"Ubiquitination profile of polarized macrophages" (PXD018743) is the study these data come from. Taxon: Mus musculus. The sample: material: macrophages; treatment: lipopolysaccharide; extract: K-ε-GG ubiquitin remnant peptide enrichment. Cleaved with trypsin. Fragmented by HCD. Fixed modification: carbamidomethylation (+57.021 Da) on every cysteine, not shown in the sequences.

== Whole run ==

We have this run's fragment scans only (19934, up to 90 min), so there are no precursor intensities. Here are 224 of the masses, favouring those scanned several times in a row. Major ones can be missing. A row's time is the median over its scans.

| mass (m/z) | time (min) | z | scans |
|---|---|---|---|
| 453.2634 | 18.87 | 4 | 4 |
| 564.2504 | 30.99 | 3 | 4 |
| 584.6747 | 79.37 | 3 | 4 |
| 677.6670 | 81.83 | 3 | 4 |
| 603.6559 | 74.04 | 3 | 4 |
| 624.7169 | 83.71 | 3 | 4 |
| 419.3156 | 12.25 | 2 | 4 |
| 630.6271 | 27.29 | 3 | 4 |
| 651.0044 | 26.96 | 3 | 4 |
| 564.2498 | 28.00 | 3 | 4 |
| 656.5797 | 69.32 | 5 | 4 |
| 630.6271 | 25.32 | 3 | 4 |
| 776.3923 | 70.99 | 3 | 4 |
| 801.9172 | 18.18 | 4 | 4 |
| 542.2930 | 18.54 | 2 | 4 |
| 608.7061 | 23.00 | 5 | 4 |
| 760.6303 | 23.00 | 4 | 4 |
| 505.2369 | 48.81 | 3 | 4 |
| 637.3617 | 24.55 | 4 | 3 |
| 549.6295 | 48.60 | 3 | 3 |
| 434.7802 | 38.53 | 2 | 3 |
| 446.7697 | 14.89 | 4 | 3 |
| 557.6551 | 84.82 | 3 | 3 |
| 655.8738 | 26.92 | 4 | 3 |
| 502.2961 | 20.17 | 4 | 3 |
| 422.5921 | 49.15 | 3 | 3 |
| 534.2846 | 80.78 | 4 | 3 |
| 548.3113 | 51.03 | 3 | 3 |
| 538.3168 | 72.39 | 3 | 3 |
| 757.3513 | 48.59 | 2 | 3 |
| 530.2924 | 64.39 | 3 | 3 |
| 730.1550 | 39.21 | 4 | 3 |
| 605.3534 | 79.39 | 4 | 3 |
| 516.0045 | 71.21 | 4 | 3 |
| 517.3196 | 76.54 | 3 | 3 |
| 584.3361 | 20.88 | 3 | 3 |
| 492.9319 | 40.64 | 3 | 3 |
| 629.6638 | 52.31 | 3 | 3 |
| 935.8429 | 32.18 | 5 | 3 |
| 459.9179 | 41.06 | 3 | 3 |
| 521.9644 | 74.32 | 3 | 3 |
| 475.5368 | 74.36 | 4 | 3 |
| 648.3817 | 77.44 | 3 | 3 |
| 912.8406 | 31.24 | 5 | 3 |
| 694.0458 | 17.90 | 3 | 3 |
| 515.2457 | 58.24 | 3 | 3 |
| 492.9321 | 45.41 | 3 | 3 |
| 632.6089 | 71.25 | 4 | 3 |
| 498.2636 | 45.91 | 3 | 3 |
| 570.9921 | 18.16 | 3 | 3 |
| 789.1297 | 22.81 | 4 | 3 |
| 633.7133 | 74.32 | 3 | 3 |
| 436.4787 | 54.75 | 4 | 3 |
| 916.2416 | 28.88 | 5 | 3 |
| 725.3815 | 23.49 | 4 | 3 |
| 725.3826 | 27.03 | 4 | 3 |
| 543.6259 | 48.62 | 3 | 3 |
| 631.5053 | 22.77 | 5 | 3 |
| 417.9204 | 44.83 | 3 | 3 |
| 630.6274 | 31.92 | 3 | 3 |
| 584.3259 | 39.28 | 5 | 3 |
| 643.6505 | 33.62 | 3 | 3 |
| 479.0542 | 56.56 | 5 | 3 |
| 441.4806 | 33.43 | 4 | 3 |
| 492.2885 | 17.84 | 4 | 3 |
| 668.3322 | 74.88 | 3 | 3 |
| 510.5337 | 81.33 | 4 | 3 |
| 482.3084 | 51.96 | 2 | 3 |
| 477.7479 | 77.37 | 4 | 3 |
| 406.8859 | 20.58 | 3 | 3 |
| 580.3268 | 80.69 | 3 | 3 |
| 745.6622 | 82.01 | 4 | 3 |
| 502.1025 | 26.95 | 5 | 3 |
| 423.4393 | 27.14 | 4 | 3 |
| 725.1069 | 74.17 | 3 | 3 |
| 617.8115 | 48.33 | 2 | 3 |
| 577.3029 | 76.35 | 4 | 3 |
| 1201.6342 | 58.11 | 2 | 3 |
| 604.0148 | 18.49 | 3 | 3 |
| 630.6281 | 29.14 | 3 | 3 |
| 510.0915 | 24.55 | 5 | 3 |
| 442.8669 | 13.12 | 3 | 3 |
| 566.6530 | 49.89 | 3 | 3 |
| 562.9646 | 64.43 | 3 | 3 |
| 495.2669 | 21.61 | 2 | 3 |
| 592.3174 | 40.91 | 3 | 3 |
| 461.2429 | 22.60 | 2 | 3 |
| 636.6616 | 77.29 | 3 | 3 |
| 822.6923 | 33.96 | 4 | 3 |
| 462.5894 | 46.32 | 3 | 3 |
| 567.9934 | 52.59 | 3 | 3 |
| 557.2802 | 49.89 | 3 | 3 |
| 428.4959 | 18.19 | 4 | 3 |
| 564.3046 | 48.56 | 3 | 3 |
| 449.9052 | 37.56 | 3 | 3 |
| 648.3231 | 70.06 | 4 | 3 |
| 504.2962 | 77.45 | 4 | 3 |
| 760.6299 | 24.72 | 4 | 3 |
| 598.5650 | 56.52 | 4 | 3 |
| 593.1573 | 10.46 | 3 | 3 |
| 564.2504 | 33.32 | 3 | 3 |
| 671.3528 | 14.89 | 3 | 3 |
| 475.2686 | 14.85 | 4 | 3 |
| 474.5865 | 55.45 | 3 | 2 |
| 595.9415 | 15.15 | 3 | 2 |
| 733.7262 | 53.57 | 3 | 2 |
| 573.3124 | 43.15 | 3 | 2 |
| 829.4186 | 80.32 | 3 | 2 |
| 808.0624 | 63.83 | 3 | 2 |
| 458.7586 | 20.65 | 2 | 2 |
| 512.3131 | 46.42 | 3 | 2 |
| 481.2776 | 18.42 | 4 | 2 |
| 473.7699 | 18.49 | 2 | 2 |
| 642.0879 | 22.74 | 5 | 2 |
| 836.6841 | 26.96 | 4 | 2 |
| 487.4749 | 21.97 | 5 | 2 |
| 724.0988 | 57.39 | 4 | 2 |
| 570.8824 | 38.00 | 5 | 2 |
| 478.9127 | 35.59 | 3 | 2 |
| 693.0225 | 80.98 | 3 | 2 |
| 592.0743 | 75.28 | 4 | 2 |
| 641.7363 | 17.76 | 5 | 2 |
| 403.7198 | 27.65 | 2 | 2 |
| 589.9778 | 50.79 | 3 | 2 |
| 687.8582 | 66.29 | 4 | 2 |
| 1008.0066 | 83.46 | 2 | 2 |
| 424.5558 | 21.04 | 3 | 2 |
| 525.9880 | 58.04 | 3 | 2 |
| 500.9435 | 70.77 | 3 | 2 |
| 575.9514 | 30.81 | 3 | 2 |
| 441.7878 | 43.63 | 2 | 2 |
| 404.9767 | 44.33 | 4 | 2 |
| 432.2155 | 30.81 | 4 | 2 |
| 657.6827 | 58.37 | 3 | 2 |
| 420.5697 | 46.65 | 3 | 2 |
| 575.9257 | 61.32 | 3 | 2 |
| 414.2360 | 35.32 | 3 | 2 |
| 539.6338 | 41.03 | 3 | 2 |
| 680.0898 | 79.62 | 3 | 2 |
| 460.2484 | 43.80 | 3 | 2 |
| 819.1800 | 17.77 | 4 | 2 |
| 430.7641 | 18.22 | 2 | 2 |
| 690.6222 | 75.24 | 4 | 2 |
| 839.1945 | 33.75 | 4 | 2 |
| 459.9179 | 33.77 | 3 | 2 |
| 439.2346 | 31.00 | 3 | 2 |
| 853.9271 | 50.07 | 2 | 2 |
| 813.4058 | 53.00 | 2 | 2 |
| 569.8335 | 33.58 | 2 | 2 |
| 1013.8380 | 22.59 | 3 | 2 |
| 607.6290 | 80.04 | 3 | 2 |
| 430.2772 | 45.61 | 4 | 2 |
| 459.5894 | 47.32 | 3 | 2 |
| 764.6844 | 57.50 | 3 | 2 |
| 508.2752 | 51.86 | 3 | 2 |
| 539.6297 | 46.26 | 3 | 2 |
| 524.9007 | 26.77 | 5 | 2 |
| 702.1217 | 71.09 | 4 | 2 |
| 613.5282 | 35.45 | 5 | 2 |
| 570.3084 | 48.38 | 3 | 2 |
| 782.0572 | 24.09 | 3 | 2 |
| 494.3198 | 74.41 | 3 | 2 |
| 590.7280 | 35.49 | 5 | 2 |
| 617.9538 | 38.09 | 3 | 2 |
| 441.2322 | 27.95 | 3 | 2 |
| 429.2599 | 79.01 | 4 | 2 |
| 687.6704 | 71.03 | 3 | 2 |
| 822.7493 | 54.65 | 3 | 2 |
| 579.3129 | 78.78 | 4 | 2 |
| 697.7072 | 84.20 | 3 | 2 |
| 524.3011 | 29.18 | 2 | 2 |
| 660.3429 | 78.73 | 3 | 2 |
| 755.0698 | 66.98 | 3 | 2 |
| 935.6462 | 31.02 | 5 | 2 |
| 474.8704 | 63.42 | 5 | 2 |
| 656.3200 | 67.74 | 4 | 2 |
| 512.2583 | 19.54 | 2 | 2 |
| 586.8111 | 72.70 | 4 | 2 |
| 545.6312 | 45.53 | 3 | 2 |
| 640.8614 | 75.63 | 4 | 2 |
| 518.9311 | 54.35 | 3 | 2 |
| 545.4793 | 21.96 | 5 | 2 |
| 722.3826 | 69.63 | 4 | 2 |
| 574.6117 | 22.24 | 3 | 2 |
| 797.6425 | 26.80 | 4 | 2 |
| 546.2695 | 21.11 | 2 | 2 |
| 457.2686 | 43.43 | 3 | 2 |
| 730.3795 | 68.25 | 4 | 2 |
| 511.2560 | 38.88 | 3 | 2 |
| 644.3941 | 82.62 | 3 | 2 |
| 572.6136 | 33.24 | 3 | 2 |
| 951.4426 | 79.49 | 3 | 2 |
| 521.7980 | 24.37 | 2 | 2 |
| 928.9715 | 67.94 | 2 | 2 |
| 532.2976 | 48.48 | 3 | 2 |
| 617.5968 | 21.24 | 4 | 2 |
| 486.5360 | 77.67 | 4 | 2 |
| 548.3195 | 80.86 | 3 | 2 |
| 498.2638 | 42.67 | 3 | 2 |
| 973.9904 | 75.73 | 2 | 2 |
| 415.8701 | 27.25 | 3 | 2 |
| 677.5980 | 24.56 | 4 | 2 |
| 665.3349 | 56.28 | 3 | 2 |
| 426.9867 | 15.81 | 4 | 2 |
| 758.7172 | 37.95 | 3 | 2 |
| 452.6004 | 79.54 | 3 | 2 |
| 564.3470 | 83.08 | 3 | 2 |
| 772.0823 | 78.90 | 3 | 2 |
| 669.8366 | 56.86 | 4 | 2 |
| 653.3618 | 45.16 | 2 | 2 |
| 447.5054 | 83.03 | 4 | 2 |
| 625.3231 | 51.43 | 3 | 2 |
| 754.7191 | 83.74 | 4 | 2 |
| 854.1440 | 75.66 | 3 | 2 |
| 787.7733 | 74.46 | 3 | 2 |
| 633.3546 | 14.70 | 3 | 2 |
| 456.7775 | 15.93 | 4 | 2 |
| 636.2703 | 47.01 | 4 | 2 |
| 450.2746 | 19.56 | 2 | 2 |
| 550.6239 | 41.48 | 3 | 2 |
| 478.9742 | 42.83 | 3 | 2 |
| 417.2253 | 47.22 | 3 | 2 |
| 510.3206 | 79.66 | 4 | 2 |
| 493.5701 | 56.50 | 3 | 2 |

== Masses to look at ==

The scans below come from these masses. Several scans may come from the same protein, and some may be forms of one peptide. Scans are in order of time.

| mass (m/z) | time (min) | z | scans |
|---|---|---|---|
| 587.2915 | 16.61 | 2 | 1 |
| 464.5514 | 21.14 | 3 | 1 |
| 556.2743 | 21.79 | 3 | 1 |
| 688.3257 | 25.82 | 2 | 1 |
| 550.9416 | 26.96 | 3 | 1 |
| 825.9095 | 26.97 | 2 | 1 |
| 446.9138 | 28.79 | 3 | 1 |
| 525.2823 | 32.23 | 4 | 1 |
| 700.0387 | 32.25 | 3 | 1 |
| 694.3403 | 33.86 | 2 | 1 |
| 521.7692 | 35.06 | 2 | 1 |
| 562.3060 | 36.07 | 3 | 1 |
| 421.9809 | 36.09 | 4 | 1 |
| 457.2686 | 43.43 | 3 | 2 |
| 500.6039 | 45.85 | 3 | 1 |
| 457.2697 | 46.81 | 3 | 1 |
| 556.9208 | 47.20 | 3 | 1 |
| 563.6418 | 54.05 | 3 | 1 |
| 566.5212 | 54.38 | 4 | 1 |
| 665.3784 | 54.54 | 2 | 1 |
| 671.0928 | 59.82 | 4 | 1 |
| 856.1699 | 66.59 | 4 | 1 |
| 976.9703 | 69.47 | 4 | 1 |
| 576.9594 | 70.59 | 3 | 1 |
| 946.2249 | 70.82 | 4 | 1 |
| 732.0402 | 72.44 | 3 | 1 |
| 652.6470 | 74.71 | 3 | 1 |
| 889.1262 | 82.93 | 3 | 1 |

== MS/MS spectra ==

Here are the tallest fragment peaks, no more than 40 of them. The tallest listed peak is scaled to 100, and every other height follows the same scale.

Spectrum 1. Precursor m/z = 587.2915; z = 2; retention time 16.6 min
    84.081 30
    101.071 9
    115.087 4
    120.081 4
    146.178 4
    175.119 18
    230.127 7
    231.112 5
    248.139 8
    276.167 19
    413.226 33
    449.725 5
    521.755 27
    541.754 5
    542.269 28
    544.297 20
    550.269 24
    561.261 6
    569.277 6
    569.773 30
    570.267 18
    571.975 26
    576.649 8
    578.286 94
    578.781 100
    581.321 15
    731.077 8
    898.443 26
Plausible peptides:
1. QFNK(gg)EHTR [99%]
From: Serpin B6 (Serpinb6, Q60854)
Fragment matches:
| m/z | ion |
|---|---|
| 101.071 | a1+ |
| 120.081 | Imm-F |
| 175.119 | y1+ |
| 248.139 | a2+ |
| 276.167 | y2+ |
| 413.226 | y3+ |
| 449.725 | y6++ |
| 542.269 | y4+ |
| 578.286 | prec-H2O++ |
| 578.781 | prec-NH3++ |
| 898.443 | y6+ |

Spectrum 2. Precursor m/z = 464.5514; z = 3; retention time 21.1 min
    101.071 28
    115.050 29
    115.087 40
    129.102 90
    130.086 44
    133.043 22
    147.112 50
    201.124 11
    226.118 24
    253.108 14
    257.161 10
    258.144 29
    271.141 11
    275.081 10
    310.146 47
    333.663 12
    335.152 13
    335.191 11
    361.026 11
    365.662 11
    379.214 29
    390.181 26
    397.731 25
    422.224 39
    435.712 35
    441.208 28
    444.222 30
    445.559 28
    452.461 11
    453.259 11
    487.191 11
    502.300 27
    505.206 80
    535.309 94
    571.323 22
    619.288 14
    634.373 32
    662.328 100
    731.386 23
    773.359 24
Plausible peptides:
1. M(ox)K(gg)DPQCNLQK [99%]
From: NACHT, LRR and PYD domains-containing protein 3 (Nlrp3, Q8R4B8)
Fragment matches:
| m/z | ion |
|---|---|
| 101.071 | Imm-Q |
| 129.102 | y1-H2O+ |
| 130.086 | y1-NH3+ |
| 133.043 | Imm-C(cam) |
| 147.112 | y1+ |
| 253.108 | b3++ |
| 257.161 | y2-H2O+ |
| 258.144 | y2-NH3+ |
| 365.662 | b5++ |
| 390.181 | b2+ |
| 435.712 | y7-NH3++ |
| 441.208 | b3-CH4SO+ |
| 444.222 | y7++ |
| 487.191 | b3-H2O+ |
| 502.300 | y4+ |
| 505.206 | b3+ |
| 662.328 | y5+ |
| 773.359 | y6-NH3+ |

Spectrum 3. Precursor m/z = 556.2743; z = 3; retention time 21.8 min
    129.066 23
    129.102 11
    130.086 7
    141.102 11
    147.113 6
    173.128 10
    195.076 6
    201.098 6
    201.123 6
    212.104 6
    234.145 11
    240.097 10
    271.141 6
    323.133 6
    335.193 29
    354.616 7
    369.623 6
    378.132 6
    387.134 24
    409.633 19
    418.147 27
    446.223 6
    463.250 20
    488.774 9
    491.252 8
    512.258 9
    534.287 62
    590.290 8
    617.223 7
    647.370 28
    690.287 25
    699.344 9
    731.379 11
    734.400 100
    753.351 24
Plausible peptides:
1. QQM(ox)ETGK(gg)SLAQTSK [99%]
From: NACHT, LRR and PYD domains-containing protein 3 (Nlrp3, Q8R4B8)
Fragment matches:
| m/z | ion |
|---|---|
| 129.102 | y1-H2O+ |
| 130.086 | y1-NH3+ |
| 147.113 | y1+ |
| 173.128 | SL-CO internal |
| 201.123 | SL internal |
| 234.145 | y2+ |
| 240.097 | b2-NH3+ |
| 335.193 | y3+ |
| 378.132 | M(ox)ET internal |
| 387.134 | b3-NH3+ |
| 446.223 | y4-NH3+ |
| 463.250 | y4+ |
| 488.774 | y8++ |
| 534.287 | y5+ |
| 617.223 | b5-NH3+ |
| 647.370 | y6+ |
| 734.400 | y7+ |

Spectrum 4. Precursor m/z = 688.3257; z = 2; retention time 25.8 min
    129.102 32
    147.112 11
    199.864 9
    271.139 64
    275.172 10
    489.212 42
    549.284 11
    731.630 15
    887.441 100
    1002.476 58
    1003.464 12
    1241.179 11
Plausible peptides:
1. MK(gg)DPQCNLQK [90%]
From: NACHT, LRR and PYD domains-containing protein 3 (Nlrp3, Q8R4B8)
Fragment matches:
| m/z | ion |
|---|---|
| 129.102 | y1-H2O+ |
| 147.112 | y1+ |
| 275.172 | y2+ |
| 489.212 | b3+ |
| 887.441 | y7+ |
| 1002.476 | y8+ |

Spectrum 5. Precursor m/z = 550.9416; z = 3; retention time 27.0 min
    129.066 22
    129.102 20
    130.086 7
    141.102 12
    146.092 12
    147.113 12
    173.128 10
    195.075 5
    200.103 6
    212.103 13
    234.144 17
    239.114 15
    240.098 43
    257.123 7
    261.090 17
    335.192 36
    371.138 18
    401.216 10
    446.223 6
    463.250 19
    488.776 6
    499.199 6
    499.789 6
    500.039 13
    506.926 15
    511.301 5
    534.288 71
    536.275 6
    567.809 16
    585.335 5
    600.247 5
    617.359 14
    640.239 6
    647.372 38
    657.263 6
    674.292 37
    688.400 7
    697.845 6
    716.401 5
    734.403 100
Relative to scan 3, the neutral mass is about 16.00 Da lighter. The peaks in common include scan 3's y1+, y2+, y3+, y4+, y5+, y6+, y7+ and y8++.
Plausible peptides:
1. QQMETGK(gg)SLAQTSK [99%]
From: NACHT, LRR and PYD domains-containing protein 3 (Nlrp3, Q8R4B8)
Fragment matches:
| m/z | ion |
|---|---|
| 129.102 | y1-H2O+ |
| 130.086 | y1-NH3+ |
| 147.113 | y1+ |
| 200.103 | AQ internal |
| 234.144 | y2+ |
| 239.114 | b2-H2O+ |
| 240.098 | b2-NH3+ |
| 257.123 | b2+ |
| 261.090 | ME internal |
| 335.192 | y3+ |
| 371.138 | b3-NH3+ |
| 401.216 | TGK(gg) internal |
| 446.223 | y4-NH3+ |
| 463.250 | y4+ |
| 488.776 | y8++ |
| 499.199 | b4-H2O+ |
| 534.288 | y5+ |
| 567.809 | y10++ |
| 600.247 | b5-H2O+ |
| 647.372 | y6+ |
| 657.263 | b6-H2O+ |
| 697.845 | y12++ |
| 734.403 | y7+ |

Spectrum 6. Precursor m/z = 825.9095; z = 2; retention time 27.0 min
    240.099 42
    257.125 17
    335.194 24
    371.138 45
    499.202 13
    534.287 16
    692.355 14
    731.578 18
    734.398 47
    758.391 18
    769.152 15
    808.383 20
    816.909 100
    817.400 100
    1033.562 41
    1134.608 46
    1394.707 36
Same neutral mass as scan 5, in a different charge state and at about the same time. The peaks in common include that scan's b2+, y3+, y5+ and y7+.
Plausible peptides:
1. QQMETGK(gg)SLAQTSK [90%]
From: NACHT, LRR and PYD domains-containing protein 3 (Nlrp3, Q8R4B8)
Fragment matches:
| m/z | ion |
|---|---|
| 240.099 | b2-NH3+ |
| 257.125 | b2+ |
| 335.194 | y3+ |
| 371.138 | b3-NH3+ |
| 499.202 | b4-H2O+ |
| 534.287 | y5+ |
| 734.398 | y7+ |
| 816.909 | prec-H2O++ |
| 817.400 | prec-NH3++ |
| 1033.562 | y9+ |
| 1134.608 | y10+ |
| 1394.707 | y12+ |

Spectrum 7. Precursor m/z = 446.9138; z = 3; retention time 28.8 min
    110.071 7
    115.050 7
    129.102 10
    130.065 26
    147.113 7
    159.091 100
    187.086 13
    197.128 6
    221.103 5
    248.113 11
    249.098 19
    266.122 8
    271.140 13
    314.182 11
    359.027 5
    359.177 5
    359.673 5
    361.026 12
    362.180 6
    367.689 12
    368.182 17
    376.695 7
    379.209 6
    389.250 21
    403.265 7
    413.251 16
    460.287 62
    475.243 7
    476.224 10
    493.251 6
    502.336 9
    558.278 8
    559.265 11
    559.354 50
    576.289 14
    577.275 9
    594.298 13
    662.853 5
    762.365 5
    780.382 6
Plausible peptides:
1. QHINTWVAK(gg)K [99%]
From: Serpin B6 (Serpinb6, Q60854)
Fragment matches:
| m/z | ion |
|---|---|
| 110.071 | Imm-H |
| 129.102 | y1-H2O+ |
| 147.113 | y1+ |
| 159.091 | Imm-W |
| 248.113 | b2-H2O+ |
| 249.098 | b2-NH3+ |
| 266.122 | b2+ |
| 314.182 | AK(gg) internal |
| 362.180 | b3-NH3+ |
| 379.209 | b3+ |
| 389.250 | y2+ |
| 413.251 | VAK(gg) internal |
| 460.287 | y3+ |
| 475.243 | b4-H2O+ |
| 476.224 | b4-NH3+ |
| 493.251 | b4+ |
| 559.354 | y4+ |
| 576.289 | b5-H2O+ |
| 577.275 | b5-NH3+ |
| 594.298 | b5+ |
| 762.365 | b6-H2O+ |
| 780.382 | b6+ |

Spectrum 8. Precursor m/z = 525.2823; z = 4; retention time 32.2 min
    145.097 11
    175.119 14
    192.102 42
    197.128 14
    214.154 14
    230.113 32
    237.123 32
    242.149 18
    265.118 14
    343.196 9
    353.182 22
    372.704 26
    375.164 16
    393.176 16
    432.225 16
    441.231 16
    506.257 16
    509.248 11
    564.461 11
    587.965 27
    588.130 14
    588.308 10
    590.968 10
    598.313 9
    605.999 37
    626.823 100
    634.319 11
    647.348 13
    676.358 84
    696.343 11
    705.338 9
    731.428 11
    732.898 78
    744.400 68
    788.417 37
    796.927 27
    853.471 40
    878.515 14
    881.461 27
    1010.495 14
Plausible peptides:
1. YTQLQLVK(gg)EHPSKQER [99%]
From: NACHT, LRR and PYD domains-containing protein 3 (Nlrp3, Q8R4B8)
Fragment matches:
| m/z | ion |
|---|---|
| 175.119 | y1+ |
| 214.154 | QL-CO internal |
| 230.113 | TQ internal |
| 237.123 | a2+ |
| 242.149 | QL internal |
| 265.118 | b2+ |
| 343.196 | TQL internal |
| 372.704 | y6++ |
| 375.164 | b3-H2O+ |
| 393.176 | b3+ |
| 441.231 | y7++ |
| 506.257 | b4+ |
| 509.248 | K(gg)EH internal |
| 626.823 | y9++ |
| 634.319 | b5+ |
| 647.348 | y5+ |
| 676.358 | y10++ |
| 732.898 | y11++ |
| 744.400 | y6+ |
| 788.417 | y12-NH3++ |
| 796.927 | y12++ |
| 853.471 | y13++ |
| 881.461 | y7+ |
| 1010.495 | y8+ |

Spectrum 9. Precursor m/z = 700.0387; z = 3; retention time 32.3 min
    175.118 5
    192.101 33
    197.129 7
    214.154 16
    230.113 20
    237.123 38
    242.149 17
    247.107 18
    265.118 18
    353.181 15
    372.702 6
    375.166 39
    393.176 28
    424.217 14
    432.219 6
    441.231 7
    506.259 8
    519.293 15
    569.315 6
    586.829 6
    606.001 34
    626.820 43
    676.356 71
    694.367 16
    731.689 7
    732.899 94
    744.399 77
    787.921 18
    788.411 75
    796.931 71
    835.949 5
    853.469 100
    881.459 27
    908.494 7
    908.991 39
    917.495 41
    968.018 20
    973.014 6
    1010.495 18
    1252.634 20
The same neutral mass as scan 8, at another charge and at about the same time. Shared peaks include that scan's y7+, y7++, y8+, y9++, y10++, y11++, y12++ and y13++.
Plausible peptides:
1. YTQLQLVK(gg)EHPSKQER [99%]
From: NACHT, LRR and PYD domains-containing protein 3 (Nlrp3, Q8R4B8)
Fragment matches:
| m/z | ion |
|---|---|
| 175.118 | y1+ |
| 214.154 | QL-CO internal |
| 230.113 | TQ internal |
| 237.123 | a2+ |
| 242.149 | QL internal |
| 247.107 | b2-H2O+ |
| 265.118 | b2+ |
| 372.702 | y6++ |
| 375.166 | b3-H2O+ |
| 393.176 | b3+ |
| 432.219 | y3+ |
| 441.231 | y7++ |
| 506.259 | b4+ |
| 569.315 | y13+++ |
| 626.820 | y9++ |
| 676.356 | y10++ |
| 694.367 | prec-NH3+++ |
| 732.899 | y11++ |
| 744.399 | y6+ |
| 787.921 | y12-H2O++ |
| 788.411 | y12-NH3++ |
| 796.931 | y12++ |
| 853.469 | y13++ |
| 881.459 | y7+ |
| 908.494 | y14-H2O++ |
| 908.991 | y14-NH3++ |
| 917.495 | y14++ |
| 968.018 | y15++ |
| 1010.495 | y8+ |
| 1252.634 | y9+ |

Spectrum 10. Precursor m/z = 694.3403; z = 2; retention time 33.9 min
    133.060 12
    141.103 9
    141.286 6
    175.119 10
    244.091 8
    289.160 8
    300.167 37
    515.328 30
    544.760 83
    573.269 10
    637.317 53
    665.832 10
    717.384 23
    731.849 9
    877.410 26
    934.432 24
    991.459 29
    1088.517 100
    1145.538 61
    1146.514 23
Plausible peptides:
1. K(gg)GPGGCSDLLNR [99%]
From: NACHT, LRR and PYD domains-containing protein 3 (Nlrp3, Q8R4B8)
Fragment matches:
| m/z | ion |
|---|---|
| 175.119 | y1+ |
| 289.160 | y2+ |
| 300.167 | b2+ |
| 515.328 | y4+ |
| 544.760 | y10++ |
| 573.269 | y11++ |
| 717.384 | y6+ |
| 877.410 | y7+ |
| 934.432 | y8+ |
| 991.459 | y9+ |
| 1088.517 | y10+ |
| 1145.538 | y11+ |

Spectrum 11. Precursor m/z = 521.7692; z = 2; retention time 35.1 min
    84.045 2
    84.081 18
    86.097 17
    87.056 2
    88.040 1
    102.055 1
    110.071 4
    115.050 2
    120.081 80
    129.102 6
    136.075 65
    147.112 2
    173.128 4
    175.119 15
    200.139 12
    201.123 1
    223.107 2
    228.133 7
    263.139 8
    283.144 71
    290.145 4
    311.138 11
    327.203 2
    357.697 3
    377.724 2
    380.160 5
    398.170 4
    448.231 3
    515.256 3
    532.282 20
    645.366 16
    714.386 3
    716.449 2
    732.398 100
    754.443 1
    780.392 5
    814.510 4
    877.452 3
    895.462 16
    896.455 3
Plausible peptides:
1. FYSIK(gg)DR [99%]
From: NACHT, LRR and PYD domains-containing protein 3 (Nlrp3, Q8R4B8)
Fragment matches:
| m/z | ion |
|---|---|
| 86.097 | Imm-L/I |
| 88.040 | Imm-D |
| 120.081 | Imm-F |
| 136.075 | Imm-Y |
| 173.128 | SI-CO internal |
| 175.119 | y1+ |
| 201.123 | SI internal |
| 283.144 | a2+ |
| 290.145 | y2+ |
| 311.138 | b2+ |
| 357.697 | y5-H2O++ |
| 380.160 | b3-H2O+ |
| 398.170 | b3+ |
| 448.231 | y6++ |
| 515.256 | y3-NH3+ |
| 532.282 | y3+ |
| 645.366 | y4+ |
| 714.386 | y5-H2O+ |
| 732.398 | y5+ |
| 877.452 | y6-H2O+ |
| 895.462 | y6+ |

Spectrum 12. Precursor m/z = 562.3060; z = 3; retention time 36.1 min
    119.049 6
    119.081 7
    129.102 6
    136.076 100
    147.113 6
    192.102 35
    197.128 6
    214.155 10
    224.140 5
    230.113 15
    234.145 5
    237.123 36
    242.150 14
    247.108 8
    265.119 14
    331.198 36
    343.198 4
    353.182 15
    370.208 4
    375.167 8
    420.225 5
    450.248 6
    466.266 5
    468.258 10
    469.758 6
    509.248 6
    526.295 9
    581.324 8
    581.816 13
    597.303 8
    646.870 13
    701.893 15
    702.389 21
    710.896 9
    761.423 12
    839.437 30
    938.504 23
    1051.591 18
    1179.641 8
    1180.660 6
Against scan 9, the neutral mass is about 413.20 Da lighter. Recurring here: that scan's b2+. Moved by the same mass, divided by the ion's charge: scan 9's y6+ to 331.198 (y3+ here), y7+ to 468.258 (y4+ here), y8+ to 597.303 (y5+ here), y9+ to 839.437 (y6+ here), y9++ to 420.225 (y6++ here).
Plausible peptides:
1. YTQLQLVK(gg)EHPSK [99%]
From: NACHT, LRR and PYD domains-containing protein 3 (Nlrp3, Q8R4B8)
Fragment matches:
| m/z | ion |
|---|---|
| 129.102 | y1-H2O+ |
| 136.076 | Imm-Y |
| 147.113 | y1+ |
| 214.155 | QL-CO internal |
| 230.113 | TQ internal |
| 234.145 | y2+ |
| 237.123 | a2+ |
| 242.150 | QL internal |
| 247.108 | b2-H2O+ |
| 265.119 | b2+ |
| 331.198 | y3+ |
| 343.198 | TQL internal |
| 370.208 | QLQ internal |
| 375.167 | b3-H2O+ |
| 420.225 | y6++ |
| 450.248 | y4-H2O+ |
| 468.258 | y4+ |
| 469.758 | y7++ |
| 509.248 | K(gg)EH internal |
| 526.295 | y8++ |
| 581.324 | y9-H2O++ |
| 581.816 | y9-NH3++ |
| 597.303 | y5+ |
| 646.870 | y10++ |
| 701.893 | y11-H2O++ |
| 702.389 | y11-NH3++ |
| 710.896 | y11++ |
| 761.423 | y12++ |
| 839.437 | y6+ |
| 938.504 | y7+ |
| 1051.591 | y8+ |
| 1179.641 | y9+ |

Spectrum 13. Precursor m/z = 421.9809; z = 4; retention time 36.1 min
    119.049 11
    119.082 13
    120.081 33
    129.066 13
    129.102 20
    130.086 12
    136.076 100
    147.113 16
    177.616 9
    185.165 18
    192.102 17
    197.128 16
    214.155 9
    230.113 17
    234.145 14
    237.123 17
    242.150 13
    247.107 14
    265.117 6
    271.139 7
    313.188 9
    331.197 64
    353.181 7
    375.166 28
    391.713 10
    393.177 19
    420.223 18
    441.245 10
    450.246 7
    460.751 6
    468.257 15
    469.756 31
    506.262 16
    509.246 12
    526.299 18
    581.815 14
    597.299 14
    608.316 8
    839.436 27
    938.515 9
The same neutral mass as scan 12, in a different charge state and at about the same time. The peaks in common include scan 12's y2+, y3+, y4+, y5+, y6+, y6++, y7++ and y8++.
Plausible peptides:
1. YTQLQLVK(gg)EHPSK [99%]
From: NACHT, LRR and PYD domains-containing protein 3 (Nlrp3, Q8R4B8)
Fragment matches:
| m/z | ion |
|---|---|
| 129.102 | y1-H2O+ |
| 130.086 | y1-NH3+ |
| 136.076 | Imm-Y |
| 147.113 | y1+ |
| 214.155 | QL-CO internal |
| 230.113 | TQ internal |
| 234.145 | y2+ |
| 237.123 | a2+ |
| 242.150 | QL internal |
| 247.107 | b2-H2O+ |
| 265.117 | b2+ |
| 313.188 | y3-H2O+ |
| 331.197 | y3+ |
| 375.166 | b3-H2O+ |
| 393.177 | b3+ |
| 420.223 | y6++ |
| 450.246 | y4-H2O+ |
| 460.751 | y7-H2O++ |
| 468.257 | y4+ |
| 469.756 | y7++ |
| 506.262 | b4+ |
| 509.246 | K(gg)EH internal |
| 526.299 | y8++ |
| 581.815 | y9-NH3++ |
| 597.299 | y5+ |
| 608.316 | VK(gg)EH internal |
| 839.436 | y6+ |

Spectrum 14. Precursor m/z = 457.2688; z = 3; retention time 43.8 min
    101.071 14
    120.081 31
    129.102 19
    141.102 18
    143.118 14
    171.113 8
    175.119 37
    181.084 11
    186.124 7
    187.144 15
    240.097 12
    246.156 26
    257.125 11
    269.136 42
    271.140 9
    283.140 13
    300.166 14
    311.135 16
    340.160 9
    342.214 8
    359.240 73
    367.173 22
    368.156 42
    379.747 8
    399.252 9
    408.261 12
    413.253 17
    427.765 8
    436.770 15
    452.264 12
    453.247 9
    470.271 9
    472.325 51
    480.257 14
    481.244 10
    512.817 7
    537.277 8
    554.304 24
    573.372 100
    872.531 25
Plausible peptides:
1. QGAAGIGK(gg)TILAR [99%]
From: NACHT, LRR and PYD domains-containing protein 3 (Nlrp3, Q8R4B8)
Fragment matches:
| m/z | ion |
|---|---|
| 101.071 | a1+ |
| 143.118 | GI-CO internal |
| 171.113 | GI internal |
| 175.119 | y1+ |
| 240.097 | b3-NH3+ |
| 246.156 | y2+ |
| 257.125 | b3+ |
| 300.166 | GK(gg) internal |
| 311.135 | b4-NH3+ |
| 342.214 | y3-NH3+ |
| 359.240 | y3+ |
| 367.173 | b5-H2O+ |
| 368.156 | b5-NH3+ |
| 399.252 | y6-H2O++ |
| 408.261 | y6++ |
| 413.253 | IGK(gg) internal |
| 427.765 | y7-H2O++ |
| 436.770 | y7++ |
| 470.271 | GIGK(gg) internal |
| 472.325 | y4+ |
| 480.257 | b6-H2O+ |
| 481.244 | b6-NH3+ |
| 512.817 | y9-H2O++ |
| 537.277 | b7-H2O+ |
| 573.372 | y5+ |
| 872.531 | y7+ |

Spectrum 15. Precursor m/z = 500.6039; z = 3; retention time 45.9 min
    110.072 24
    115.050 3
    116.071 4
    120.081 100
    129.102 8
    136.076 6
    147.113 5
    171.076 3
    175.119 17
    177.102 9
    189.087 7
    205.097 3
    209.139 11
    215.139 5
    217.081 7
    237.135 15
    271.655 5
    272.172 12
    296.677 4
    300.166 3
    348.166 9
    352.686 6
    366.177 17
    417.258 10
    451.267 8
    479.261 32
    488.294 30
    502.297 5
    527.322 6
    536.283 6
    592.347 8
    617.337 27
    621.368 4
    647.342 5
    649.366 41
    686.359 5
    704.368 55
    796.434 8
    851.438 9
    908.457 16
Plausible peptides:
1. HVEILGFSEAK(gg)R [99%]
From: NACHT, LRR and PYD domains-containing protein 3 (Nlrp3, Q8R4B8)
Fragment matches:
| m/z | ion |
|---|---|
| 110.072 | Imm-H |
| 120.081 | Imm-F |
| 175.119 | y1+ |
| 177.102 | GF-CO internal |
| 189.087 | SE-CO internal |
| 205.097 | GF internal |
| 209.139 | a2+ |
| 217.081 | SE internal |
| 237.135 | b2+ |
| 296.677 | b5++ |
| 300.166 | y4-H2O++ |
| 348.166 | b3-H2O+ |
| 352.686 | y5++ |
| 366.177 | b3+ |
| 417.258 | y2+ |
| 451.267 | a4+ |
| 479.261 | b4+ |
| 488.294 | y3+ |
| 592.347 | b5+ |
| 617.337 | y4+ |
| 621.368 | a6+ |
| 649.366 | b6+ |
| 686.359 | y5-H2O+ |
| 704.368 | y5+ |
| 796.434 | b7+ |
| 851.438 | y6+ |
| 908.457 | y7+ |

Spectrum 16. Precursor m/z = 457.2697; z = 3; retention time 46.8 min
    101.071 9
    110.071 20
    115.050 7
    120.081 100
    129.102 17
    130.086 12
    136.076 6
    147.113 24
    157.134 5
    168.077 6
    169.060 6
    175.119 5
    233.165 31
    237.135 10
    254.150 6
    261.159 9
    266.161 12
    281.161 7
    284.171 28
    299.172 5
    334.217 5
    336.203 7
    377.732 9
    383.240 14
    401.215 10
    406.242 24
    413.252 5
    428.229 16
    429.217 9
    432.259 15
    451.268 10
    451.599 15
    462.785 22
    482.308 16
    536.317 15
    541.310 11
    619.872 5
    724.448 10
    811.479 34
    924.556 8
Plausible peptides:
1. QGLFLSK(gg)VVHK [99%]
From: Serpin B6 (Serpinb6, Q60854)
Fragment matches:
| m/z | ion |
|---|---|
| 101.071 | a1+ |
| 110.071 | Imm-H |
| 120.081 | Imm-F |
| 129.102 | y1-H2O+ |
| 130.086 | y1-NH3+ |
| 147.113 | y1+ |
| 168.077 | b2-H2O+ |
| 169.060 | b2-NH3+ |
| 233.165 | LF-CO internal |
| 237.135 | VH internal |
| 261.159 | LF internal |
| 266.161 | y2-H2O+ |
| 281.161 | b3-H2O+ |
| 284.171 | y2+ |
| 299.172 | b3+ |
| 336.203 | VVH internal |
| 383.240 | y3+ |
| 406.242 | y6++ |
| 428.229 | b4-H2O+ |
| 429.217 | b4-NH3+ |
| 451.268 | prec-H2O+++ |
| 451.599 | prec-NH3+++ |
| 462.785 | y7++ |
| 482.308 | y4+ |
| 536.317 | y8++ |
| 541.310 | b5-H2O+ |
| 724.448 | y5+ |
| 811.479 | y6+ |
| 924.556 | y7+ |

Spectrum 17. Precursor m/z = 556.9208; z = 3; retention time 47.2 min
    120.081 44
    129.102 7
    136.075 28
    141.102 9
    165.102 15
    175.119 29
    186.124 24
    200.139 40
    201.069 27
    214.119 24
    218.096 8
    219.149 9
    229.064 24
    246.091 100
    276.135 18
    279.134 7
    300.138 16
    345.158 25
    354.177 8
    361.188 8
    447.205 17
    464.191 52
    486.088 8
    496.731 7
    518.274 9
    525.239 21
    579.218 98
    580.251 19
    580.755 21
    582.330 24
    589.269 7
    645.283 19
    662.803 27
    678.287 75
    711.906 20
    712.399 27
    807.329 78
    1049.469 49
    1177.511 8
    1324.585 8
Plausible peptides:
1. MNVFQK(gg)EVDCER [99%]
From: NACHT, LRR and PYD domains-containing protein 3 (Nlrp3, Q8R4B8)
Fragment matches:
| m/z | ion |
|---|---|
| 120.081 | Imm-F |
| 175.119 | y1+ |
| 186.124 | NV-CO internal |
| 214.119 | NV internal |
| 218.096 | a2+ |
| 229.064 | b2-NH3+ |
| 246.091 | b2+ |
| 276.135 | FQ internal |
| 345.158 | b3+ |
| 361.188 | NVF internal |
| 464.191 | y3+ |
| 518.274 | FQK(gg) internal |
| 525.239 | y7++ |
| 579.218 | y4+ |
| 580.755 | y8-NH3++ |
| 589.269 | y8++ |
| 662.803 | y9++ |
| 678.287 | y5+ |
| 807.329 | y6+ |
| 1049.469 | y7+ |
| 1177.511 | y8+ |
| 1324.585 | y9+ |

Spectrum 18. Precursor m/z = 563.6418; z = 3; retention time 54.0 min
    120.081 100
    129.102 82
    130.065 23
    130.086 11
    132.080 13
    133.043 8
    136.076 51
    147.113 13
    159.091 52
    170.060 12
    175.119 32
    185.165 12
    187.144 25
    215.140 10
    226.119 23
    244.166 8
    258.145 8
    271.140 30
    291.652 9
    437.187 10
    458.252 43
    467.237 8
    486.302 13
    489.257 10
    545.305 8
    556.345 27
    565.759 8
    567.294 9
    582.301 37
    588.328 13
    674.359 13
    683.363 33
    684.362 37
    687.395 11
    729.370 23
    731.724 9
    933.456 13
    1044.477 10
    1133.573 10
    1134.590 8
Plausible peptides:
1. VK(gg)TLSLGFFHNSPK [99%]
From: NACHT, LRR and PYD domains-containing protein 3 (Nlrp3, Q8R4B8)
Fragment matches:
| m/z | ion |
|---|---|
| 120.081 | Imm-F |
| 129.102 | y1-H2O+ |
| 130.086 | y1-NH3+ |
| 147.113 | y1+ |
| 244.166 | y2+ |
| 258.145 | SLG internal |
| 291.652 | y5++ |
| 467.237 | y8++ |
| 545.305 | b9-H2O++ |
| 556.345 | b4+ |
| 567.294 | y10++ |
| 582.301 | y5+ |
| 674.359 | y12++ |
| 729.370 | y6+ |
| 933.456 | y8+ |
| 1133.573 | y10+ |

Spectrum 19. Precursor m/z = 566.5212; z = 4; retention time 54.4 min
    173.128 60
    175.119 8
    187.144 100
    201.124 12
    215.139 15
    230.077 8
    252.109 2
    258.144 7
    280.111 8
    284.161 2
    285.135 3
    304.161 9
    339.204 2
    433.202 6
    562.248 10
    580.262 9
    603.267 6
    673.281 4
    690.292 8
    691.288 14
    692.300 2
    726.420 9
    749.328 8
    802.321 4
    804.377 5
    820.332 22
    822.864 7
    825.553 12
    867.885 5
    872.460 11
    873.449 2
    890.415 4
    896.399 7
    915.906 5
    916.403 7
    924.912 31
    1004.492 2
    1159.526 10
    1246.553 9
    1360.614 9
Plausible peptides:
1. TLSLGFFHNSPK(gg)EEEEER [99%]
From: NACHT, LRR and PYD domains-containing protein 3 (Nlrp3, Q8R4B8)
Fragment matches:
| m/z | ion |
|---|---|
| 173.128 | LS-CO internal |
| 175.119 | y1+ |
| 187.144 | a2+ |
| 201.124 | LS internal |
| 215.139 | b2+ |
| 252.109 | HN internal |
| 258.144 | SLG internal |
| 284.161 | b3-H2O+ |
| 285.135 | FH internal |
| 304.161 | y2+ |
| 433.202 | y3+ |
| 562.248 | y4+ |
| 580.262 | y8++ |
| 673.281 | y5-H2O+ |
| 691.288 | y5+ |
| 749.328 | y11++ |
| 802.321 | y6-H2O+ |
| 820.332 | y6+ |
| 822.864 | y12++ |
| 896.399 | y13++ |
| 915.906 | y14-H2O++ |
| 916.403 | y14-NH3++ |
| 924.912 | y14++ |
| 1159.526 | y8+ |
| 1246.553 | y9+ |

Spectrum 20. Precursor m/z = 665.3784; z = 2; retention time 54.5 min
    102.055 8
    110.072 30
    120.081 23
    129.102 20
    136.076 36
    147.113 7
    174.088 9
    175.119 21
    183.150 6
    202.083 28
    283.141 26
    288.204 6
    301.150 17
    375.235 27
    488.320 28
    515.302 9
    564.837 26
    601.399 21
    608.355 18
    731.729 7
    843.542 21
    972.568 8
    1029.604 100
Plausible peptides:
1. NSVGEK(gg)ILSLR [99%]
From: RISC-loading complex subunit TARBP2 (Tarbp2, P97473)
Fragment matches:
| m/z | ion |
|---|---|
| 102.055 | Imm-E |
| 174.088 | a2+ |
| 175.119 | y1+ |
| 202.083 | b2+ |
| 283.141 | b3-H2O+ |
| 288.204 | y2+ |
| 301.150 | b3+ |
| 375.235 | y3+ |
| 488.320 | y4+ |
| 515.302 | y8++ |
| 564.837 | y9++ |
| 601.399 | y5+ |
| 608.355 | y10++ |
| 843.542 | y6+ |
| 972.568 | y7+ |
| 1029.604 | y8+ |

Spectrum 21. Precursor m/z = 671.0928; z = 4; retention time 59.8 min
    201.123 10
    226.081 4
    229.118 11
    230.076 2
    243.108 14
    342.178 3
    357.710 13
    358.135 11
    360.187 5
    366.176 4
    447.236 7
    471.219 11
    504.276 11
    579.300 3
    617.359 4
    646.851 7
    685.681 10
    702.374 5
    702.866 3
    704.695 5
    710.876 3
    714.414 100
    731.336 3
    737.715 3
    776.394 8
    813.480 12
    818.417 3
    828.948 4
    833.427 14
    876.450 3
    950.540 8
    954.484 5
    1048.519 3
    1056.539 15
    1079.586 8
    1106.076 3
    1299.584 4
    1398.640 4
Plausible peptides:
1. LDNQVGFK(gg)NMQNVEHVPLTLDR [99%]
From: Proteasome subunit beta type-1 (Psmb1, O09061)
Fragment matches:
| m/z | ion |
|---|---|
| 201.123 | a2+ |
| 229.118 | b2+ |
| 230.076 | DN internal |
| 243.108 | NQ internal |
| 342.178 | NQV internal |
| 357.710 | y6++ |
| 358.135 | DNQ internal |
| 366.176 | VEH internal |
| 447.236 | GFK(gg) internal |
| 471.219 | b4+ |
| 504.276 | y4+ |
| 617.359 | y5+ |
| 646.851 | y11++ |
| 685.681 | y16+++ |
| 702.374 | y12-NH3++ |
| 704.695 | y17+++ |
| 710.876 | y12++ |
| 714.414 | y6+ |
| 737.715 | y18+++ |
| 776.394 | y13++ |
| 813.480 | y7+ |
| 818.417 | y20+++ |
| 833.427 | y14++ |
| 950.540 | y8+ |
| 954.484 | y15++ |
| 1056.539 | y17++ |
| 1079.586 | y9+ |
| 1106.076 | y18++ |

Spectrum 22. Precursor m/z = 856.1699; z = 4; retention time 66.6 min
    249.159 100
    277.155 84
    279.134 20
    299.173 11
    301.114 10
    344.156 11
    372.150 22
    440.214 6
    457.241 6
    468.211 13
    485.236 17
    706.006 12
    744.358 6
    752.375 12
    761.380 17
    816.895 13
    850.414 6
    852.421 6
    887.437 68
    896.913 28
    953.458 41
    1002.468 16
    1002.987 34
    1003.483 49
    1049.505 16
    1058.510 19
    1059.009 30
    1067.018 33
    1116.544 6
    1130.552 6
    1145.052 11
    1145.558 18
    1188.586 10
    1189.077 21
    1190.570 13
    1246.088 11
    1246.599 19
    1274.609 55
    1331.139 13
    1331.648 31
Plausible peptides:
1. LYIGENALGDSGVQVLCEK(gg)MKDPQCNLQK [85%]
2. LYIGENALGDSGVQVLCEKMK(gg)DPQCNLQK [10%]
From: NACHT, LRR and PYD domains-containing protein 3 (Nlrp3, Q8R4B8)
Fragment matches, taking the likeliest candidate:
| m/z | ion |
|---|---|
| 249.159 | a2+ |
| 277.155 | b2+ |
| 299.173 | NAL internal |
| 301.114 | GEN internal |
| 372.150 | GENA internal |
| 744.358 | b7-NH3+ |
| 752.375 | y11++ |
| 761.380 | b7+ |
| 816.895 | y12++ |
| 887.437 | y7+ |
| 896.913 | y13++ |
| 953.458 | y14++ |
| 1002.468 | y8+ |
| 1002.987 | y15++ |
| 1003.483 | y15++ 13C |
| 1058.510 | y16-NH3++ |
| 1059.009 | y16-NH3++ 13C |
| 1067.018 | y16++ |
| 1116.544 | y17++ |
| 1130.552 | y9+ |
| 1145.052 | y18++ |
| 1145.558 | y18++ 13C |
| 1188.586 | y19++ |
| 1190.570 | b12+ |
| 1246.088 | y20++ |
| 1246.599 | y20++ 13C |
| 1274.609 | y21++ |
| 1331.139 | y22++ |
| 1331.648 | y22++ 13C |

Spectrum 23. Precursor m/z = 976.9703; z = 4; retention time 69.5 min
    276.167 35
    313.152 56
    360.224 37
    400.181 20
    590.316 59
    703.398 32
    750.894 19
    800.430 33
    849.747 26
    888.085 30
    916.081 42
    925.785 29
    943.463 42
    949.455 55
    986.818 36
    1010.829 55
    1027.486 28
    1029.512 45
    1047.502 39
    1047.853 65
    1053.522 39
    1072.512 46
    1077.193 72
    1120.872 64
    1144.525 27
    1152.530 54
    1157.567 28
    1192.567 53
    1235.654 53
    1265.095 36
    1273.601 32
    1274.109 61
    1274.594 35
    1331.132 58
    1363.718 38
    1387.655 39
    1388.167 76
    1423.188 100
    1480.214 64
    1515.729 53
Plausible peptides:
1. GTTASQMAQALALDK(gg)CSGNGGGDVHQGFQSLLTEVNK [90%]
From: Serpin B6 (Serpinb6, Q60854)
Fragment matches:
| m/z | ion |
|---|---|
| 313.152 | b4-H2O+ |
| 360.224 | y3+ |
| 400.181 | b5-H2O+ |
| 590.316 | y5+ |
| 703.398 | y6+ |
| 750.894 | y13++ |
| 800.430 | y14++ |
| 943.463 | y18++ |
| 986.818 | y27+++ |
| 1072.512 | y21++ |
| 1144.525 | b23-H2O++ |
| 1152.530 | y22++ |
| 1235.654 | y11+ |
| 1265.095 | y23-NH3++ |
| 1273.601 | y23++ |
| 1274.109 | y23++ 13C |
| 1331.132 | y24++ |
| 1363.718 | y12+ |
| 1387.655 | y25++ |
| 1388.167 | y25++ 13C |
| 1423.188 | y26++ |

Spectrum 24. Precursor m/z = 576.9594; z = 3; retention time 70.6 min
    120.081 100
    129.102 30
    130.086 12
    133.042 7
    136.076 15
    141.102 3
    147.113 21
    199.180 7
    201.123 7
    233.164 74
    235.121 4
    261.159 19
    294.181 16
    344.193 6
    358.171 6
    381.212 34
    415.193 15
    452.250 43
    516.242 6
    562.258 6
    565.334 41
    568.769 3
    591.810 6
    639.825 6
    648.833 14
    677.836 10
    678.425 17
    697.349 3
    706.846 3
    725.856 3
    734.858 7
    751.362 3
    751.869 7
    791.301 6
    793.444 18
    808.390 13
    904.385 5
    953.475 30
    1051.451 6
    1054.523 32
Plausible peptides:
1. LFGDK(gg)TCDLLASFK [99%]
From: Serpin B6 (Serpinb6, Q60854)
Fragment matches:
| m/z | ion |
|---|---|
| 120.081 | Imm-F |
| 129.102 | y1-H2O+ |
| 130.086 | y1-NH3+ |
| 133.042 | Imm-C(cam) |
| 147.113 | y1+ |
| 233.164 | a2+ |
| 261.159 | b2+ |
| 294.181 | y2+ |
| 344.193 | K(gg)T internal |
| 358.171 | DK(gg) internal |
| 381.212 | y3+ |
| 415.193 | b4-H2O+ |
| 452.250 | y4+ |
| 516.242 | GDK(gg)T internal |
| 562.258 | FGDK(gg) internal |
| 565.334 | y5+ |
| 639.825 | y10-H2O++ |
| 648.833 | y10++ |
| 697.349 | y11-H2O++ |
| 725.856 | y12-H2O++ |
| 734.858 | y12++ |
| 793.444 | y7+ |
| 808.390 | y13++ |
| 953.475 | y8+ |
| 1051.451 | b8+ |
| 1054.523 | y9+ |

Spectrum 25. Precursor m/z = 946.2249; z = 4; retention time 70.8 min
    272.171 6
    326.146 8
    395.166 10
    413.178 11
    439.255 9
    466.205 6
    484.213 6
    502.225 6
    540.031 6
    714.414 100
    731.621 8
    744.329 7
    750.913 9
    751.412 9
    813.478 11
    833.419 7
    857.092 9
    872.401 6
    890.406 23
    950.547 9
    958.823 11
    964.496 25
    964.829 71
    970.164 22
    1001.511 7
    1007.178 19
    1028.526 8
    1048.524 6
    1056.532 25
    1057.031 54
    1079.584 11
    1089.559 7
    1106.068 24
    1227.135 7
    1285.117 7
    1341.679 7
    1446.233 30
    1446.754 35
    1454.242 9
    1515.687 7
Plausible peptides:
1. AGGSASAM(ox)LQPLLDNQVGFK(gg)NMQNVEHVPLTLDR picked at isotope +1 [80%]
2. AGGSASAM(ox)LQPLLDN(deam)QVGFK(gg)NMQNVEHVPLTLDR [5%]
From: Proteasome subunit beta type-1 (Psmb1, O09061)
Fragment matches, taking the likeliest candidate:
| m/z | ion |
|---|---|
| 326.146 | b5-H2O+ |
| 413.178 | b6-H2O+ |
| 439.255 | PLLD internal |
| 484.213 | b7-H2O+ |
| 502.225 | b7+ |
| 714.414 | y6+ |
| 744.329 | b9-H2O+ |
| 813.478 | y7+ |
| 833.419 | y14++ |
| 872.401 | b10-H2O+ |
| 890.406 | b10+ |
| 950.547 | y8+ |
| 964.496 | y24+++ |
| 964.829 | y24+++ 13C |
| 1007.178 | y25+++ |
| 1056.532 | y17++ |
| 1057.031 | y17++ 13C |
| 1079.584 | y9+ |
| 1106.068 | y18++ |
| 1227.135 | y20++ |
| 1446.233 | y24++ |

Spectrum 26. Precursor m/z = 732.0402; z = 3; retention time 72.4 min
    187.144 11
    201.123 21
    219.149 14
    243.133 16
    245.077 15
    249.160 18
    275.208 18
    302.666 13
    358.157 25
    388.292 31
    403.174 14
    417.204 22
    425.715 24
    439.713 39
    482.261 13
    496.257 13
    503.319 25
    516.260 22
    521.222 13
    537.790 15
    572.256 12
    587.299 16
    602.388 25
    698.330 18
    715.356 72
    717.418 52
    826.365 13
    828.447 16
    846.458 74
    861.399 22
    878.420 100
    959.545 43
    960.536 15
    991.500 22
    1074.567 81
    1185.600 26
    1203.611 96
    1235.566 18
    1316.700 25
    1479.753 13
Plausible peptides:
1. CK(gg)LAQYLEDLEDVDLKK [99%]
From: NACHT, LRR and PYD domains-containing protein 3 (Nlrp3, Q8R4B8)
Fragment matches:
| m/z | ion |
|---|---|
| 243.133 | LE internal |
| 245.077 | ED internal |
| 275.208 | y2+ |
| 388.292 | y3+ |
| 403.174 | b2+ |
| 439.713 | b6++ |
| 496.257 | b7++ |
| 503.319 | y4+ |
| 516.260 | b3+ |
| 521.222 | YLED internal |
| 537.790 | y9++ |
| 587.299 | b4+ |
| 602.388 | y5+ |
| 698.330 | b5-NH3+ |
| 715.356 | b5+ |
| 717.418 | y6+ |
| 828.447 | y7-H2O+ |
| 846.458 | y7+ |
| 861.399 | b6-NH3+ |
| 878.420 | b6+ |
| 959.545 | y8+ |
| 991.500 | b7+ |
| 1074.567 | y9+ |
| 1185.600 | y10-H2O+ |
| 1203.611 | y10+ |
| 1235.566 | b9+ |
| 1316.700 | y11+ |
| 1479.753 | y12+ |

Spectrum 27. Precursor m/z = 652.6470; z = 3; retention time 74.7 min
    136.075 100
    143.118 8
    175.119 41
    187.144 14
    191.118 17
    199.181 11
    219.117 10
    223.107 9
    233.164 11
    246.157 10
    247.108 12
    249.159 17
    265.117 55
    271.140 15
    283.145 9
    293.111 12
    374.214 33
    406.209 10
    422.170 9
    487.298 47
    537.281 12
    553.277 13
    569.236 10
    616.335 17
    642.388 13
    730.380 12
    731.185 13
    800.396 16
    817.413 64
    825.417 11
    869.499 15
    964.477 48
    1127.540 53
Plausible peptides:
1. EYFFK(gg)YFSNELQAR [99%]
From: NACHT, LRR and PYD domains-containing protein 3 (Nlrp3, Q8R4B8)
Fragment matches:
| m/z | ion |
|---|---|
| 136.075 | Imm-Y |
| 175.119 | y1+ |
| 246.157 | y2+ |
| 265.117 | a2+ |
| 293.111 | b2+ |
| 374.214 | y3+ |
| 406.209 | K(gg)Y internal |
| 422.170 | b3-H2O+ |
| 487.298 | y4+ |
| 537.281 | FFK(gg) internal |
| 553.277 | FK(gg)Y internal |
| 569.236 | b4-H2O+ |
| 616.335 | y5+ |
| 730.380 | y6+ |
| 800.396 | y7-NH3+ |
| 817.413 | y7+ |
| 964.477 | y8+ |
| 1127.540 | y9+ |

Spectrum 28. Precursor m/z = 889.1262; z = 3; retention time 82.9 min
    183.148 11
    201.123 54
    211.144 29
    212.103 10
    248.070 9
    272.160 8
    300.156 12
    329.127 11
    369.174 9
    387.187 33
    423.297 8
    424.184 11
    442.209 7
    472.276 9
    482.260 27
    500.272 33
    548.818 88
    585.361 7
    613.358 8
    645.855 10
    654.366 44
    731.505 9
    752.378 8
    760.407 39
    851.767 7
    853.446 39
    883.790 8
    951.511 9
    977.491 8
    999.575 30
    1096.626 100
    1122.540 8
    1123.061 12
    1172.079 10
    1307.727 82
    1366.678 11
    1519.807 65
Plausible peptides:
1. SLADLIVSCWPDPNPPVCK(gg)ILR picked at isotope +1 [90%]
From: NACHT, LRR and PYD domains-containing protein 3 (Nlrp3, Q8R4B8)
Fragment matches:
| m/z | ion |
|---|---|
| 201.123 | b2+ |
| 212.103 | PN internal |
| 248.070 | SC internal |
| 272.160 | b3+ |
| 300.156 | LAD internal |
| 369.174 | b4-H2O+ |
| 387.187 | b4+ |
| 424.184 | PDPN internal |
| 472.276 | a5+ |
| 482.260 | b5-H2O+ |
| 500.272 | b5+ |
| 548.818 | y8++ |
| 585.361 | a6+ |
| 613.358 | b6+ |
| 645.855 | y10-NH3++ |
| 654.366 | y10++ |
| 760.407 | y12++ |
| 853.446 | y13++ |
| 999.575 | y7+ |
| 1096.626 | y8+ |
| 1307.727 | y10+ |
| 1519.807 | y12+ |

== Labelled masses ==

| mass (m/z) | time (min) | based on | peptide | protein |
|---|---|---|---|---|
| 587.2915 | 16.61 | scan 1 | QFNK(gg)EHTR | Serpinb6 |
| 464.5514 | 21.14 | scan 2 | M(ox)K(gg)DPQCNLQK | Nlrp3 |
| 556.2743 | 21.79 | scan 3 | QQM(ox)ETGK(gg)SLAQTSK | Nlrp3 |
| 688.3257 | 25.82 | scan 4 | MK(gg)DPQCNLQK | Nlrp3 |
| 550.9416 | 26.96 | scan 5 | QQMETGK(gg)SLAQTSK | Nlrp3 |
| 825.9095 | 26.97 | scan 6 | QQMETGK(gg)SLAQTSK | Nlrp3 |
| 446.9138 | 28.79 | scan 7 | QHINTWVAK(gg)K | Serpinb6 |
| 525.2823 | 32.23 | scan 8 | YTQLQLVK(gg)EHPSKQER | Nlrp3 |
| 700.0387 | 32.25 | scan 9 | YTQLQLVK(gg)EHPSKQER | Nlrp3 |
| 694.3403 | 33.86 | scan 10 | K(gg)GPGGCSDLLNR | Nlrp3 |
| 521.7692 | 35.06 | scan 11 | FYSIK(gg)DR | Nlrp3 |
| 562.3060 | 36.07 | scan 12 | YTQLQLVK(gg)EHPSK | Nlrp3 |
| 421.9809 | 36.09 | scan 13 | YTQLQLVK(gg)EHPSK | Nlrp3 |
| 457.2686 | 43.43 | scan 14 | QGAAGIGK(gg)TILAR | Nlrp3 |
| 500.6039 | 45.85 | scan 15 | HVEILGFSEAK(gg)R | Nlrp3 |
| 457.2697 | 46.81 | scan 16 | QGLFLSK(gg)VVHK | Serpinb6 |
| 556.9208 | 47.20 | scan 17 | MNVFQK(gg)EVDCER | Nlrp3 |
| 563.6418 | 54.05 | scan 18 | VK(gg)TLSLGFFHNSPK | Nlrp3 |
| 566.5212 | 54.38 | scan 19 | TLSLGFFHNSPK(gg)EEEEER | Nlrp3 |
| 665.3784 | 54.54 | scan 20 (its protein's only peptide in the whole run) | NSVGEK(gg)ILSLR | Tarbp2 (rests on one peptide) |
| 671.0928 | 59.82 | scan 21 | LDNQVGFK(gg)NMQNVEHVPLTLDR | Psmb1 |
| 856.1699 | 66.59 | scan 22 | LYIGENALGDSGVQVLCEK(gg)MKDPQCNLQK (site uncertain) | Nlrp3 |
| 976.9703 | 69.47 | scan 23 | GTTASQMAQALALDK(gg)CSGNGGGDVHQGFQSLLTEVNK | Serpinb6 |
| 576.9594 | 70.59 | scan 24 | LFGDK(gg)TCDLLASFK | Serpinb6 |
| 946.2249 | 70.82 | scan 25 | AGGSASAM(ox)LQPLLDNQVGFK(gg)NMQNVEHVPLTLDR picked at isotope +1 (uncertain) | Psmb1 |
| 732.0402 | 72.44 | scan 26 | CK(gg)LAQYLEDLEDVDLKK | Nlrp3 |
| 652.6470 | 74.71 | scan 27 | EYFFK(gg)YFSNELQAR | Nlrp3 |
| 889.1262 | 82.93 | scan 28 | SLADLIVSCWPDPNPPVCK(gg)ILR picked at isotope +1 | Nlrp3 |

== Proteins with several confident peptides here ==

- Scans 1, 7, 16, 23 and 24: 5 peptides of Serpin B6 (Serpinb6, Q60854). These scans cover residues 47-83, 96-109, 134-143, 178-185 and 310-320 of its 378 residues.
- Scans 2, 3, 4, 5, 6, 8, 9, 10, 11, 12, 13, 14, 15, 17, 18, 19, 22, 26, 27 and 28: 15 peptides of NACHT, LRR and PYD domains-containing protein 3 (Nlrp3, Q8R4B8). These scans cover residues 6-22, 144-150, 164-179, 221-233, 267-288, 363-374, 376-389, 420-433, 501-512, 543-554, 674-693 and 857-885 of its 1033 residues.
- Scans 21 and 25: 2 peptides of Proteasome subunit beta type-1 (Psmb1, O09061). These scans cover residues 164-197 of its 240 residues.